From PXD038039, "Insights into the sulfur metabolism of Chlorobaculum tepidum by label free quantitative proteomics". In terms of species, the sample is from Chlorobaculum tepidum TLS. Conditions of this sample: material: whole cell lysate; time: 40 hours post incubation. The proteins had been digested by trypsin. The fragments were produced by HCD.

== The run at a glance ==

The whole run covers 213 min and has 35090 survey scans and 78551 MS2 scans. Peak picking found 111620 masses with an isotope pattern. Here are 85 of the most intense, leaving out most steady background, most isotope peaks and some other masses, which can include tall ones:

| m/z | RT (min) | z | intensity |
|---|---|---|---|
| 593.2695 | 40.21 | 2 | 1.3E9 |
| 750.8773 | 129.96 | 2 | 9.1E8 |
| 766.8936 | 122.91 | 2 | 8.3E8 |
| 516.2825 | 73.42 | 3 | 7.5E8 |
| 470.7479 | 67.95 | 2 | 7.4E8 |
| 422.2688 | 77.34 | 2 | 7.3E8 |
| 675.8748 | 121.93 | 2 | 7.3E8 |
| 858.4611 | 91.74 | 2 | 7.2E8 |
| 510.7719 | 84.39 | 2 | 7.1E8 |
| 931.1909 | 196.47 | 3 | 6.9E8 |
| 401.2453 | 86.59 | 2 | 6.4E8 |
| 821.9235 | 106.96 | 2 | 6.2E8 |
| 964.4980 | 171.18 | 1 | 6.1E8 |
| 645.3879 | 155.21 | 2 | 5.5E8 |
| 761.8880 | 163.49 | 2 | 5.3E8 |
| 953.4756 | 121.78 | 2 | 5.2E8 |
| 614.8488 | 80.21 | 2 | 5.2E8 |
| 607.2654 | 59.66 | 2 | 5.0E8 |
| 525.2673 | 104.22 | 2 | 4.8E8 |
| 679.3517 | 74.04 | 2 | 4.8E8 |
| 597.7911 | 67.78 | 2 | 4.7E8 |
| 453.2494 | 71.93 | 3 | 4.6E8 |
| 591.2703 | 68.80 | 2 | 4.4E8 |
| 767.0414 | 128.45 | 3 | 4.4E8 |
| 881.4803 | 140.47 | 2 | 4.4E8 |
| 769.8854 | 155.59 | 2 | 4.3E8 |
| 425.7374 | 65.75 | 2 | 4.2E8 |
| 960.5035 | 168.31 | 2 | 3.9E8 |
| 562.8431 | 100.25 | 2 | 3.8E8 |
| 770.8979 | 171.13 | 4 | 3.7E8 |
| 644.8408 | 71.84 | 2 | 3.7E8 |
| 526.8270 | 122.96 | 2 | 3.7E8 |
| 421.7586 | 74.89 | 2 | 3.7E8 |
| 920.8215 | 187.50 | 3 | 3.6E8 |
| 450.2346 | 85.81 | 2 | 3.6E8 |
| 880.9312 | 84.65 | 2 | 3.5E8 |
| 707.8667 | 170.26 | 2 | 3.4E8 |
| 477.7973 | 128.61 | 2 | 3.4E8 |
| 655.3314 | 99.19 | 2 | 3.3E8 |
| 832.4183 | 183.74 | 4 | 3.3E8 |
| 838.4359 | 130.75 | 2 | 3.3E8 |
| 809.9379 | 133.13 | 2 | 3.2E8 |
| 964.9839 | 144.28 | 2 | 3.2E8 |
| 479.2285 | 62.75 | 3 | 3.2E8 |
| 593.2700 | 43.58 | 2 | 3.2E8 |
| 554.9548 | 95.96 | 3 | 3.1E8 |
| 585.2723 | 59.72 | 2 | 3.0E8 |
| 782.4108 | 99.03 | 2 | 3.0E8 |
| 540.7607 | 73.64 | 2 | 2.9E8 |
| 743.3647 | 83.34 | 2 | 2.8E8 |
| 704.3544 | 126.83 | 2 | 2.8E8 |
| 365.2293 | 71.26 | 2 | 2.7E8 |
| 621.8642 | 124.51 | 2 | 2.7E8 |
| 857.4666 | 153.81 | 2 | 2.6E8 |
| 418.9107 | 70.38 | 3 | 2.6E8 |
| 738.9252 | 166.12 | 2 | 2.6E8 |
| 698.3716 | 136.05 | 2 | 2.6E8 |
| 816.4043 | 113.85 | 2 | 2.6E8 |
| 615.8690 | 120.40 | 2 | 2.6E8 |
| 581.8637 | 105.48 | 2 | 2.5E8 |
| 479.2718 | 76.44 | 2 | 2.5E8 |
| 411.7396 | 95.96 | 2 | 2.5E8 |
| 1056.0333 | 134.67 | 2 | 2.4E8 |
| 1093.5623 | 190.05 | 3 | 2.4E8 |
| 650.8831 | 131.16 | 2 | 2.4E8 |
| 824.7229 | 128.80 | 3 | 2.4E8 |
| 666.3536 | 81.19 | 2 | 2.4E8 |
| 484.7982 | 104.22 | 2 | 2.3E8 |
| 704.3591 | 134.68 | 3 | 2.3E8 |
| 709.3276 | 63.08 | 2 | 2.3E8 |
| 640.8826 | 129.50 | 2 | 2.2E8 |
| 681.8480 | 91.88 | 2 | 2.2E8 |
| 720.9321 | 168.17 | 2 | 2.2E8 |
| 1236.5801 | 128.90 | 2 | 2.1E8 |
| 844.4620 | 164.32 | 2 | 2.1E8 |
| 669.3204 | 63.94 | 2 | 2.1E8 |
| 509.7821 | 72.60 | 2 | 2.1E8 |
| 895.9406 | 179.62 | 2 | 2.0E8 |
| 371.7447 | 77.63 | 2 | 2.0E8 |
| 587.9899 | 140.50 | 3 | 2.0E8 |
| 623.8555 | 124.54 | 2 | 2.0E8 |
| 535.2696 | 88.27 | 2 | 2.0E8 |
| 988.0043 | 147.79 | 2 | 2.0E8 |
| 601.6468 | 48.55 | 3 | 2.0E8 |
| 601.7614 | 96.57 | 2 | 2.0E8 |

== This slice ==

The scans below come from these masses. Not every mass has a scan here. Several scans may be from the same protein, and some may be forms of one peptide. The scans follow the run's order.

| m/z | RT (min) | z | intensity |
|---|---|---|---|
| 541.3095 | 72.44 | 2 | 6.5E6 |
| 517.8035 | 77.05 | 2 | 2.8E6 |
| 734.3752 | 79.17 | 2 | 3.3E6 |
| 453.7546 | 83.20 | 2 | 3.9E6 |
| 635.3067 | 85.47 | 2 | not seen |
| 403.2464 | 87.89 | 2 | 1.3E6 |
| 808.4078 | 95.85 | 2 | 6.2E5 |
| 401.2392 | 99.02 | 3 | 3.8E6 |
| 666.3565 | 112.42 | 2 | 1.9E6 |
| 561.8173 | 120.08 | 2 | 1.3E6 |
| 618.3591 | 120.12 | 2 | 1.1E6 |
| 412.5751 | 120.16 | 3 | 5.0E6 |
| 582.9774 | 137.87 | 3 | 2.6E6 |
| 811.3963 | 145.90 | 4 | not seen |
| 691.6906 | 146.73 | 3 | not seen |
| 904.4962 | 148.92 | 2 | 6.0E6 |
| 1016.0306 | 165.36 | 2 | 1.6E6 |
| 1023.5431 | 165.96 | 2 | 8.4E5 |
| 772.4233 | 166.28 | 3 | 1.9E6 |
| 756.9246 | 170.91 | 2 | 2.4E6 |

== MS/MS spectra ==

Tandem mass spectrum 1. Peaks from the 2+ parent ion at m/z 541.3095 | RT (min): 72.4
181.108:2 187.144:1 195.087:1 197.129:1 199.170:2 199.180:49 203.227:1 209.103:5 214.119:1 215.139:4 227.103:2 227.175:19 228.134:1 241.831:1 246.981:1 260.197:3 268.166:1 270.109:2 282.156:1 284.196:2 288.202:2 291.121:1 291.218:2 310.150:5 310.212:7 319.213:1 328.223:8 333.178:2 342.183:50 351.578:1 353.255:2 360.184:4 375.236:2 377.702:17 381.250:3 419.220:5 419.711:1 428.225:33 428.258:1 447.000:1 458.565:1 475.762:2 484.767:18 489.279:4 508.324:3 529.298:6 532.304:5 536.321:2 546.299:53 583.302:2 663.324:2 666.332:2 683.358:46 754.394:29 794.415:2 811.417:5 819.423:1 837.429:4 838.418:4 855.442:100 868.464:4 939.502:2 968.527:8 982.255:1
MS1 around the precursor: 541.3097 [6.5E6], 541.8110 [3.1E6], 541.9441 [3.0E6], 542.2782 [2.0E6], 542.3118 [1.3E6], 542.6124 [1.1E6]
Peptide candidates:
1. LLTTMIYAR: 70%
Protein: Transcriptional regulator MraZ (mraZ, Q8KGC5), if the peptide is right
Fragment matches:
754.394  y6
377.702  y6(2+)
855.442  y7
428.225  y7(2+)
968.527  y8
484.767  y8(2+)
227.175  b2
328.223  b3
837.429  y7-H2O
838.418  y7-NH3
419.220  y7-H2O(2+)
419.711  y7-NH3(2+)
475.762  y8-H2O(2+)
310.212  b3-H2O
199.180  a2
532.304  precursor-H2O(2+)
187.144  LT-CO internal
197.129  LT-H2O internal
215.139  LT internal

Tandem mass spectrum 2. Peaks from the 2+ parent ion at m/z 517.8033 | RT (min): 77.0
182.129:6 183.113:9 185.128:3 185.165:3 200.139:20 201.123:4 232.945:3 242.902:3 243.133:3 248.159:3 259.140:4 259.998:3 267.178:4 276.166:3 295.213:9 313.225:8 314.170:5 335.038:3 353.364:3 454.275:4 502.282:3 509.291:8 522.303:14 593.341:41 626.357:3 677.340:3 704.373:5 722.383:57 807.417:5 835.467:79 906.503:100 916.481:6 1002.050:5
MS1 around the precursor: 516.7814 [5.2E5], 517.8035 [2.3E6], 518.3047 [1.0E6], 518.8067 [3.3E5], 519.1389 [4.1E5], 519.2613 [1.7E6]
Peptide candidates:
1. KAIEAFVTR: 99%
Protein: Phosphate-specific transport system accessory protein PhoU (phoU, Q8KDZ4)
Fragment matches:
276.166  y2
522.303  y4
593.341  y5
722.383  y6
835.467  y7
906.503  y8
200.139  b2
313.225  b3
259.140  y2-NH3
704.373  y6-H2O
182.129  b2-H2O
183.113  b2-NH3
295.213  b3-H2O
509.291  precursor-NH3(2+)
185.128  AI internal
201.123  VT internal
243.133  IE internal
314.170  AIE internal

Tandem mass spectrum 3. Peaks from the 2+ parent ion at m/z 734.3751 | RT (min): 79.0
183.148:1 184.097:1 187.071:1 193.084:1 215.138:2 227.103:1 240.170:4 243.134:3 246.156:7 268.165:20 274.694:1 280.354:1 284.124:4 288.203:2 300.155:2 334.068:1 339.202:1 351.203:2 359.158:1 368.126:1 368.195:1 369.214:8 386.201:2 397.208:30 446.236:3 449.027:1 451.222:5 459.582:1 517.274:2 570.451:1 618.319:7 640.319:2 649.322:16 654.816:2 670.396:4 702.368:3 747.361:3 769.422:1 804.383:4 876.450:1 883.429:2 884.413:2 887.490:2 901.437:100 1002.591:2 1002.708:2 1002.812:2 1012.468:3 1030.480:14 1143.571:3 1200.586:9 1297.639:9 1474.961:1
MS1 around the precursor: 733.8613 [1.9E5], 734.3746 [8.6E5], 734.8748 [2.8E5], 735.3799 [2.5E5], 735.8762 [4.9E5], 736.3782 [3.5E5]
Peptide candidates:
1. AVPGLEPGETAAEAR: 99%
Protein: Deoxyribodipyrimidine photo-lyase (phr, Q8KF21)
Fragment matches:
246.156  y2
446.236  y4
517.274  y5
618.319  y6
747.361  y7
804.383  y8
901.437  y9
451.222  y9(2+)
1030.480  y10
1143.571  y11
1200.586  y12
1297.639  y13
649.322  y13(2+)
268.165  b3
883.429  y9-H2O
884.413  y9-NH3
1012.468  y10-H2O
640.319  y13-H2O(2+)
240.170  a3
187.071  GE internal
215.138  LE-CO internal
227.103  EP internal
243.134  LE internal
284.124  EPG internal
300.155  GLE internal
359.158  GETA internal
397.208  PGLE internal

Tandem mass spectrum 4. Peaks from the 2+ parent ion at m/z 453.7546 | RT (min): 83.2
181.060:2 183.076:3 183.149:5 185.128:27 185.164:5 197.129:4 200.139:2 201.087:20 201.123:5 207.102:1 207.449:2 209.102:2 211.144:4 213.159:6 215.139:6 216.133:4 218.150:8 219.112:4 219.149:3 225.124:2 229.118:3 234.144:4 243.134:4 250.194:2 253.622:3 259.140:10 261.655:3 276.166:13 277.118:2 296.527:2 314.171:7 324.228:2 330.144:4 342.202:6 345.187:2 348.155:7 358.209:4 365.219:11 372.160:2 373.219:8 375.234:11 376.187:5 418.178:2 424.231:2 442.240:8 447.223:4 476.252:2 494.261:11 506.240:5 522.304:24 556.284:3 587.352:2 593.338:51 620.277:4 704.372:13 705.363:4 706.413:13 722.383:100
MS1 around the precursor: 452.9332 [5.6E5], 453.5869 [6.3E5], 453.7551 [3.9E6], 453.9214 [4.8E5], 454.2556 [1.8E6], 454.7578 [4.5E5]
Relative to scan 2, the neutral mass is about 128.10 Da lighter. The peaks in common include scan 2's y2, y4, y5 and y6. Moved by the same mass: scan 2's b3 to 185.128 (b2 here).
Peptide candidates:
1. AIEAFVTR: 99%
Protein: Phosphate-specific transport system accessory protein PhoU (phoU, Q8KDZ4)
Fragment matches:
276.166  y2
375.234  y3
522.304  y4
261.655  y4(2+)
593.338  y5
722.383  y6
185.128  b2
314.171  b3
259.140  y2-NH3
358.209  y3-NH3
704.372  y6-H2O
183.076  EA-H2O internal
201.087  EA internal
201.123  VT internal
215.139  IE-CO internal
219.112  AF internal
225.124  IE-H2O internal
243.134  IE internal
330.144  EAF-H2O internal
348.155  EAF internal
447.223  EAFV internal

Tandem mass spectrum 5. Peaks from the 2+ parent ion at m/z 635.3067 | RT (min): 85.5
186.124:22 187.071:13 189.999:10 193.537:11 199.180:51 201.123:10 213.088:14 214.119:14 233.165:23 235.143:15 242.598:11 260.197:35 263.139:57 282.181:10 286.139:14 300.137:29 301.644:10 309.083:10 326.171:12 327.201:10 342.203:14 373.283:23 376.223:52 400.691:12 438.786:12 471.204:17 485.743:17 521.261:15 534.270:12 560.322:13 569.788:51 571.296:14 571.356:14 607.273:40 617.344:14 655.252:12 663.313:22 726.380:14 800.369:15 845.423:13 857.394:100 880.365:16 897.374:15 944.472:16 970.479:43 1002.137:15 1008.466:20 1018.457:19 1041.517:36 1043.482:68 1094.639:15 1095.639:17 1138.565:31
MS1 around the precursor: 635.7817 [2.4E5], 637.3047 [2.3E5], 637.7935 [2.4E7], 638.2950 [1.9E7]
Peptide candidates:
1. MPALGHEVMER: 99%
Protein: Phosphate-specific transport system accessory protein PhoU (phoU, Q8KDZ4)
Fragment matches:
534.270  y4
663.313  y5
800.369  y6
400.691  y6(2+)
857.394  y7
970.479  y8
485.743  y8(2+)
1041.517  y9
521.261  y9(2+)
1138.565  y10
569.788  y10(2+)
300.137  b3
282.181  PAL internal

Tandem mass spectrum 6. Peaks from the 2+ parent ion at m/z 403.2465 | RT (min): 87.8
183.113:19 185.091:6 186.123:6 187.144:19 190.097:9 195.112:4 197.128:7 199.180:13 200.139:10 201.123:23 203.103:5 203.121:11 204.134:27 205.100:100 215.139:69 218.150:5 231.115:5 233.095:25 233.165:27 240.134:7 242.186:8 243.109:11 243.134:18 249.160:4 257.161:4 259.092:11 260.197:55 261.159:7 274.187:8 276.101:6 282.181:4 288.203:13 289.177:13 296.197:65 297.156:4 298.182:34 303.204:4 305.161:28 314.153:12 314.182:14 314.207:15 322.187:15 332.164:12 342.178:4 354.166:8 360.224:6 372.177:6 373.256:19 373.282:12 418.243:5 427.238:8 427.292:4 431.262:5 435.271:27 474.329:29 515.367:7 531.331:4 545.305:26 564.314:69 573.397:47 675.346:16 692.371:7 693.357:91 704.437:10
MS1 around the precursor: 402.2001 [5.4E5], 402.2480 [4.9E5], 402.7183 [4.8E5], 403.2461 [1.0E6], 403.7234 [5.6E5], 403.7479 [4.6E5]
Peptide candidates:
1. TMVTIIK: 99%
Protein: Phosphate-specific transport system accessory protein PhoU (phoU, Q8KDZ4)
Fragment matches:
260.197  y2
373.282  y3
474.329  y4
573.397  y5
704.437  y6
233.095  b2
332.164  b3
242.186  y2-H2O
314.153  b3-H2O
205.100  a2
296.197  VTI-H2O internal
314.207  VTI internal
427.292  VTII internal

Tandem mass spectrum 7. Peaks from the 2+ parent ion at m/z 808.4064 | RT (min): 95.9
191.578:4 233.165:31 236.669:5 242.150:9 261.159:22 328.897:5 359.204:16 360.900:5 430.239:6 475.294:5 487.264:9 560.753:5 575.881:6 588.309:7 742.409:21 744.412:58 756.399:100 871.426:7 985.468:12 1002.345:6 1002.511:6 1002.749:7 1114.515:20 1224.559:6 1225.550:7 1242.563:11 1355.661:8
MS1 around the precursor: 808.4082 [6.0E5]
Peptide candidates:
1. FLLQENDPATGAPSR: 99%
Protein: Transcriptional regulator MraZ (mraZ, Q8KGC5)
Fragment matches:
359.204  y3
430.239  y4
487.264  y5
588.309  y6
756.399  y8
871.426  y9
985.468  y10
1114.515  y11
1242.563  y12
1355.661  y13
261.159  b2
1224.559  y12-H2O
1225.550  y12-NH3
233.165  a2
242.150  LQ internal

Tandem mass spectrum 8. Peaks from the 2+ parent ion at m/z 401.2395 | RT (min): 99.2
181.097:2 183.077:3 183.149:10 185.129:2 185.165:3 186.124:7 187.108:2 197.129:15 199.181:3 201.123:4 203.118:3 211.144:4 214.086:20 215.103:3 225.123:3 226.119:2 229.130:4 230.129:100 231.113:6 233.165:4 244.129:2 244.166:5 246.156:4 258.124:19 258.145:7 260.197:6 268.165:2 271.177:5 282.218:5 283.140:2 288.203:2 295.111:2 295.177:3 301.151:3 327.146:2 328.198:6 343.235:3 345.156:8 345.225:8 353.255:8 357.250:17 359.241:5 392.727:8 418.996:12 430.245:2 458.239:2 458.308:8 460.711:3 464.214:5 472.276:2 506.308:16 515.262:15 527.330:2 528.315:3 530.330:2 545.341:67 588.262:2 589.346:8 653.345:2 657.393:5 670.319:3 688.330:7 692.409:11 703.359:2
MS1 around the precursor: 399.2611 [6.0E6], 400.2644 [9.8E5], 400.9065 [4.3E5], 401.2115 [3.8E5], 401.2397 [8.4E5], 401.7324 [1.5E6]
Peptide candidates: unidentified

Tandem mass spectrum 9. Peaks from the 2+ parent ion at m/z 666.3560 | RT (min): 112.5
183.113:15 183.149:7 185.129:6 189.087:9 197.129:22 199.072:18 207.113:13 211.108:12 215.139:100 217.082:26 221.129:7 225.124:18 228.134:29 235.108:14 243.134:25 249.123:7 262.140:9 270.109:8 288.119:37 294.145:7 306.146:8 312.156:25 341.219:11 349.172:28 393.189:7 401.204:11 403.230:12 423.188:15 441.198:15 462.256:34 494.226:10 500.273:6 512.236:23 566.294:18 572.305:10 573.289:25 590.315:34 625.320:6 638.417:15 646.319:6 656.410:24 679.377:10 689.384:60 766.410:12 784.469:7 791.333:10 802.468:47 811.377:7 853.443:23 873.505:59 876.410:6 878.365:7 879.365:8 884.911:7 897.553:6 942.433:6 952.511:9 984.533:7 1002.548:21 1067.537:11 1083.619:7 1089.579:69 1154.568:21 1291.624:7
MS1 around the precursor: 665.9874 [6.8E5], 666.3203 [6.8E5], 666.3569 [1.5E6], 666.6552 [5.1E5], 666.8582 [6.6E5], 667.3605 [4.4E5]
Peptide candidates:
1. ELSEALVQLSDK: 99%
Protein: Phosphate-specific transport system accessory protein PhoU (phoU, Q8KDZ4)
Fragment matches:
262.140  y2
349.172  y3
462.256  y4
590.315  y5
689.384  y6
802.468  y7
873.505  y8
1002.548  y9
1089.579  y10
243.134  b2
572.305  y5-H2O
573.289  y5-NH3
984.533  y9-H2O
225.124  b2-H2O
312.156  b3-H2O
441.198  b4-H2O
512.236  b5-H2O
625.320  b6-H2O
215.139  a2
185.129  AL internal
189.087  SE-CO internal
199.072  SE-H2O internal
217.082  SE internal
270.109  SEA-H2O internal
288.119  SEA internal
341.219  LVQ internal
401.204  LSEA internal
Apparently also in the isolation window: LNFSQDHSDVSSLYLDR, charge 3, m/z 665.99; its peaks: b2 228.134, y3 403.230, y4 566.294, y5 679.377, y6 766.410, y7 853.443, y8 952.511, y9 1067.537, y10 1154.568, y11 1291.624

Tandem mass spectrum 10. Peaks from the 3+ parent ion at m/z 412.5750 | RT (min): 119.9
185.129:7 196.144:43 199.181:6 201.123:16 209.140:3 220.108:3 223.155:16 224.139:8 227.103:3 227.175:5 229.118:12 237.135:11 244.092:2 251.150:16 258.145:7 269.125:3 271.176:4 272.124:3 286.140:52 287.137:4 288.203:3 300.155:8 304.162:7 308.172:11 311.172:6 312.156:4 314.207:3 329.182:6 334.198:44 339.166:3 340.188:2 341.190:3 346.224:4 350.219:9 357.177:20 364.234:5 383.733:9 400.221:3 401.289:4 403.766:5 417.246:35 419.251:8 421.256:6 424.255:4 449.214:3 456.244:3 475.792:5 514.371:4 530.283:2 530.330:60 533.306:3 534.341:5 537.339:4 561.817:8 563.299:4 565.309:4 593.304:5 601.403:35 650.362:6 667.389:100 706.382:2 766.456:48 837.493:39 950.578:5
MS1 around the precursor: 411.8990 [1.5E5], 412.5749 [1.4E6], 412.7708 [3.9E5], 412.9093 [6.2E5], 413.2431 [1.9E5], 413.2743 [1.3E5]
Peptide candidates:
1. IGDLAVHIIER: 99%
Protein: Phosphate-specific transport system accessory protein PhoU (phoU, Q8KDZ4)
Fragment matches:
304.162  y2
417.246  y3
530.330  y4
667.389  y5
334.198  y5(2+)
766.456  y6
383.733  y6(2+)
837.493  y7
419.251  y7(2+)
950.578  y8
475.792  y8(2+)
533.306  y9(2+)
561.817  y10(2+)
286.140  b3
706.382  b7
287.137  y2-NH3
400.221  y3-NH3
650.362  y5-NH3
258.145  a3
185.129  LA internal
199.181  II-CO internal
201.123  DL-CO internal
209.140  VH-CO internal
223.155  HI-CO internal
227.175  II internal
229.118  DL internal
237.135  VH internal
251.150  HI internal
300.155  DLA internal
308.172  AVH internal
350.219  VHI internal
357.177  GDLA internal
364.234  HII internal
421.256  LAVH internal

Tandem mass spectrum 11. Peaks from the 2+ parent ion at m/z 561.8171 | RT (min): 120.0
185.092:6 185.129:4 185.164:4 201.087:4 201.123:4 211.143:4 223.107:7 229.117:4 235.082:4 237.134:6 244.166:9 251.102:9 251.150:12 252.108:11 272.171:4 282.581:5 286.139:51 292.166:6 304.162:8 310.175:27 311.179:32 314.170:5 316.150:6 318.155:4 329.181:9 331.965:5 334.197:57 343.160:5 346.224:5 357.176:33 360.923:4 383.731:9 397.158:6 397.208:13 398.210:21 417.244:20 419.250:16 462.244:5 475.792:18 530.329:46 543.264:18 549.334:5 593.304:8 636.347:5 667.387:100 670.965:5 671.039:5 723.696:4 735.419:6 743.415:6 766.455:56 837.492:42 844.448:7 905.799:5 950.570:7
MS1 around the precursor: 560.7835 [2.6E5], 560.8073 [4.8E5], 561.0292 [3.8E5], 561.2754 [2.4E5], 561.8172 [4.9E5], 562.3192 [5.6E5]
Against scan 10, this peptide measures about 113.08 Da lighter. Shared peaks include that scan's y5, y5(2+), y6, y6(2+), y7, y7(2+), y8 and y8(2+). Moved by the same mass: that scan's b7 to 593.304 (b6 here).
Peptide candidates:
1. GDLAVHIIER: 99%
Protein: Phosphate-specific transport system accessory protein PhoU (phoU, Q8KDZ4)
Fragment matches:
304.162  y2
417.244  y3
530.329  y4
667.387  y5
334.197  y5(2+)
766.455  y6
383.731  y6(2+)
837.492  y7
419.250  y7(2+)
950.570  y8
475.792  y8(2+)
286.139  b3
357.176  b4
593.304  b6
329.181  a4
185.129  LA internal
201.123  DL-CO internal
229.117  DL internal
237.134  VH internal
251.150  HI internal

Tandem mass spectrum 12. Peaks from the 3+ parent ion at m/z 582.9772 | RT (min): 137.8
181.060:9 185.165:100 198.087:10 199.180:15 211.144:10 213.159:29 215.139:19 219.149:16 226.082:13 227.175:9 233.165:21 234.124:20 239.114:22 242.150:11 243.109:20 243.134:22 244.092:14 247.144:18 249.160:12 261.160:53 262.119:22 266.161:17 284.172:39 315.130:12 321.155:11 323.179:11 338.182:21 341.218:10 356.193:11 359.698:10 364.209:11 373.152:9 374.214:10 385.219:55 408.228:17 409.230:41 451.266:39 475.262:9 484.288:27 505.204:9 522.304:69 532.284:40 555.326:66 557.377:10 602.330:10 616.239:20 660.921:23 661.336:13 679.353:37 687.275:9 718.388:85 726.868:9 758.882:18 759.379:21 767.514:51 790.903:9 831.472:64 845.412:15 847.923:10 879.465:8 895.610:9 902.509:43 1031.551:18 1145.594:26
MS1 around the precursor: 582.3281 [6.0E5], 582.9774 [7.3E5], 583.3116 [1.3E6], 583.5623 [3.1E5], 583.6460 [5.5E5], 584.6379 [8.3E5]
Peptide candidates:
1. VLQNFNEALYAVTHK: 99%
Protein: Phosphate-specific transport system accessory protein PhoU (phoU, Q8KDZ4)
Fragment matches:
284.172  y2
385.219  y3
484.288  y4
555.326  y5
718.388  y6
359.698  y6(2+)
831.472  y7
902.509  y8
1031.551  y9
1145.594  y10
213.159  b2
341.218  b3
602.330  b5
845.412  b7
266.161  y2-H2O
758.882  y13-H2O(2+)
759.379  y13-NH3(2+)
185.165  a2
226.082  NE-H2O internal
234.124  NF-CO internal
239.114  TH internal
242.150  LQ internal
243.109  QN internal
244.092  NE internal
262.119  NF internal
315.130  NEA internal
338.182  VTH internal
356.193  LQN internal
505.204  NFNE internal

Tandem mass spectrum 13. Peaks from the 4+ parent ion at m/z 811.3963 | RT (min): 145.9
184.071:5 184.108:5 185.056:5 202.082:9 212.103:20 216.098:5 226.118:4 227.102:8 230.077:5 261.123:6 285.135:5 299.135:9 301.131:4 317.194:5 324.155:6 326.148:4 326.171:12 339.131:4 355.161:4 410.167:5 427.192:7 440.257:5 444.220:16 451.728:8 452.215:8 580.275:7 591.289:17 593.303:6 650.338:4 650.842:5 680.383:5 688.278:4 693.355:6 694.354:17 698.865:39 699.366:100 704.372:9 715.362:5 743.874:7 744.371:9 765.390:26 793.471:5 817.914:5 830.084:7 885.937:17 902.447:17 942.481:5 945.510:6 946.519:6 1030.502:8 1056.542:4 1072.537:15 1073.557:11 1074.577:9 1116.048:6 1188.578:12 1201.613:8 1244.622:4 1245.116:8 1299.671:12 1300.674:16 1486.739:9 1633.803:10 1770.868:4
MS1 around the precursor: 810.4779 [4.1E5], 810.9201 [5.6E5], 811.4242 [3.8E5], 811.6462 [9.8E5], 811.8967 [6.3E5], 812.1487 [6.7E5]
Peptide candidates:
1. NDPNSGAVSGLSPYLHFGQLSAQHATFEAAR: 99%
Protein: Deoxyribodipyrimidine photo-lyase (phr, Q8KF21)
Fragment matches:
317.194  y3
593.303  y5
694.354  y6
765.390  y7
902.447  y8
451.728  y8(2+)
1030.502  y9
1188.578  y11
715.362  y13(2+)
1486.739  y14
743.874  y14(2+)
1633.803  y15
1770.868  y16
885.937  y16(2+)
942.481  y17(2+)
1072.537  y19(2+)
1116.048  y20(2+)
744.371  y20(3+)
1244.622  y23(2+)
830.084  y23(3+)
230.077  b2
202.082  a2
299.135  a3
216.098  SGA internal
427.192  PNSGA internal
1245.116  y23(2+) 13C

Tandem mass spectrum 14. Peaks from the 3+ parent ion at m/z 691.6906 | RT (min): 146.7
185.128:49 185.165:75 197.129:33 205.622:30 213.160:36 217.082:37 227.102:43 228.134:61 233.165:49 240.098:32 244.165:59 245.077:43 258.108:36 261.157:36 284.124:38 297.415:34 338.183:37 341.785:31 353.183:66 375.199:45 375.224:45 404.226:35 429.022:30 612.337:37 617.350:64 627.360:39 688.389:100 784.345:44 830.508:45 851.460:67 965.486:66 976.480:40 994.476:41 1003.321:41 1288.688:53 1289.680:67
Peptide candidates: none found

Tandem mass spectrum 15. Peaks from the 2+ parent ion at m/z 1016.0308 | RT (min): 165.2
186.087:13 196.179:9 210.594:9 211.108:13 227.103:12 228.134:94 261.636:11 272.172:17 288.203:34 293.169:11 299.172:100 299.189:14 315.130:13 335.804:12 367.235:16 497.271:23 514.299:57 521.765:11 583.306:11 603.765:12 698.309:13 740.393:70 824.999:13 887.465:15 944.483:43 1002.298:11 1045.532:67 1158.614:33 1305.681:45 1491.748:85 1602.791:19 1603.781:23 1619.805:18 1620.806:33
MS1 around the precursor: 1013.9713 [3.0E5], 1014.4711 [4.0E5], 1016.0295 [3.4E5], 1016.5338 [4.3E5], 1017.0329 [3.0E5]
Peptide candidates:
1. LNALQGEFLTGFPEPELR: 99%
Protein: Deoxyribodipyrimidine photo-lyase (phr, Q8KF21)
Fragment matches:
288.203  y2
514.299  y4
740.393  y6
887.465  y7
944.483  y8
1045.532  y9
1158.614  y10
1305.681  y11
1491.748  y13
1619.805  y14
228.134  b2
299.172  b3
497.271  y4-NH3
1602.791  y14-NH3
211.108  b2-NH3
186.087  NA internal
227.103  PE internal
315.130  QGE internal
1603.781  y14-NH3 13C
1620.806  y14 13C

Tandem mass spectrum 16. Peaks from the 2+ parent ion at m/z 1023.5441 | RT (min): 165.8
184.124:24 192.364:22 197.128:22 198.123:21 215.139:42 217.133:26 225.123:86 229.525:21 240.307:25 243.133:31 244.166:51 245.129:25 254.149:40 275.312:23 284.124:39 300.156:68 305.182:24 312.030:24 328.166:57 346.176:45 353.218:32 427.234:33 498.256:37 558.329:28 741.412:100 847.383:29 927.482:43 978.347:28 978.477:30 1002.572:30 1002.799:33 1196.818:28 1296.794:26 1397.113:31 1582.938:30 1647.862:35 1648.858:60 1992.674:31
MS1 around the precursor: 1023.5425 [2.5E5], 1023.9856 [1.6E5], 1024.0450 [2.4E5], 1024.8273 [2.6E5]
Peptide candidates:
1. ELGVPFTVLYGEPGETLPK: 90%
Protein: Deoxyribodipyrimidine photo-lyase (phr, Q8KF21)
Fragment matches:
244.166  y2
741.412  y7
927.482  y9
1647.862  y15
243.133  b2
300.156  b3
225.123  b2-H2O
215.139  a2
254.149  GVP internal
284.124  GEP internal
328.166  PFT-H2O internal
346.176  PFT internal
498.256  PGETL internal
558.329  PFTVL internal
1648.858  y15 13C

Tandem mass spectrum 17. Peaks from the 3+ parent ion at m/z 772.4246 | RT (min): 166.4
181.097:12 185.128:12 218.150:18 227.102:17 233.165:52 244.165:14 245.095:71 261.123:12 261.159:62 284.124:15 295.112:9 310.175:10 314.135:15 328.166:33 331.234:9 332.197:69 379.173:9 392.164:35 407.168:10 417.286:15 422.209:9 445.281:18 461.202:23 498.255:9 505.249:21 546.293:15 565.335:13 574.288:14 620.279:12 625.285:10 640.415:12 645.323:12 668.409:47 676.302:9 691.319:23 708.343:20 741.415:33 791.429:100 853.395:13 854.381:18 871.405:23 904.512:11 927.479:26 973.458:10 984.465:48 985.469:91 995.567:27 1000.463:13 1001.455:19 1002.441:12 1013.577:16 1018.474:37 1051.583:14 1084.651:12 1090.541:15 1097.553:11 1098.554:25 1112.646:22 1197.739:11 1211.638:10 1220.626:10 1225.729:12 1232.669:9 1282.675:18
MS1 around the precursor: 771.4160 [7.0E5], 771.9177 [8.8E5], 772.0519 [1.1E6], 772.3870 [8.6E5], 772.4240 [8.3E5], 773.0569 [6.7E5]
Against scan 16, the neutral mass is about 269.18 Da heavier. Shared peaks include that scan's y2, y7 and y9.
Peptide candidates:
1. LRELGVPFTVLYGEPGETLPK: 90%
Protein: Deoxyribodipyrimidine photo-lyase (phr, Q8KF21)
Fragment matches:
244.165  y2
741.415  y7
927.479  y9
1090.541  y10
668.409  b6
1013.577  b9
1112.646  b10
1225.729  b11
995.567  b9-H2O
640.415  a6
1084.651  a10
1197.739  a11
Apparently also in the isolation window: QTGHVNAYFPM[+15.9949]FIPESFIAK, charge 3, m/z 771.72; its peaks: y2 218.150, y3 331.234, y5 565.335, b7 708.343, y7 791.429, b8 871.405, y8 904.512, b9 1018.474, y9 1051.583

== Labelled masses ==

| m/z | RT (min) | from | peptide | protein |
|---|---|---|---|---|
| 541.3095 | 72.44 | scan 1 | LLTTMIYAR (uncertain) | mraZ, if the peptide is right |
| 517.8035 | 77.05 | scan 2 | KAIEAFVTR | phoU |
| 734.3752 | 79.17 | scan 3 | AVPGLEPGETAAEAR | phr |
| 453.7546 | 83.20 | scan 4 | AIEAFVTR | phoU |
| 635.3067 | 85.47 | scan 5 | MPALGHEVMER | phoU |
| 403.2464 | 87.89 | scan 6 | TMVTIIK | phoU |
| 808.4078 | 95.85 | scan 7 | FLLQENDPATGAPSR | mraZ |
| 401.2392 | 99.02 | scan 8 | no label | - |
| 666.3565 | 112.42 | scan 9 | ELSEALVQLSDK | phoU |
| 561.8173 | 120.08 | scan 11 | GDLAVHIIER | phoU |
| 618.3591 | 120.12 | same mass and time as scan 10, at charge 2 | IGDLAVHIIER | phoU |
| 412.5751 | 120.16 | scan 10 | IGDLAVHIIER | phoU |
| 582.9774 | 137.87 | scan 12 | VLQNFNEALYAVTHK | phoU |
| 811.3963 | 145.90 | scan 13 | NDPNSGAVSGLSPYLHFGQLSAQHATFEAAR | phr |
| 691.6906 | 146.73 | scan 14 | no label | - |
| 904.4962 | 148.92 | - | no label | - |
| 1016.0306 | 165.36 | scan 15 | LNALQGEFLTGFPEPELR | phr |
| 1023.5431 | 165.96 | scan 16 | ELGVPFTVLYGEPGETLPK | phr |
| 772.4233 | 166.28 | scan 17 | LRELGVPFTVLYGEPGETLPK | phr |
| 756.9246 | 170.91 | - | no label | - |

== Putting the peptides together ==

- Scans 2, 4, 5, 6, 9, 10, 11 and 12: 8 peptides of Phosphate-specific transport system accessory protein PhoU (phoU, Q8KDZ4). These scans cover residues 12-38, 80-86, 94-115 and 131-139 of its 228 residues.
- Scans 3, 13, 15, 16 and 17: 5 peptides of Deoxyribodipyrimidine photo-lyase (phr, Q8KF21). These scans cover residues 87-107, 171-188, 215-229 and 246-276 of its 459 residues.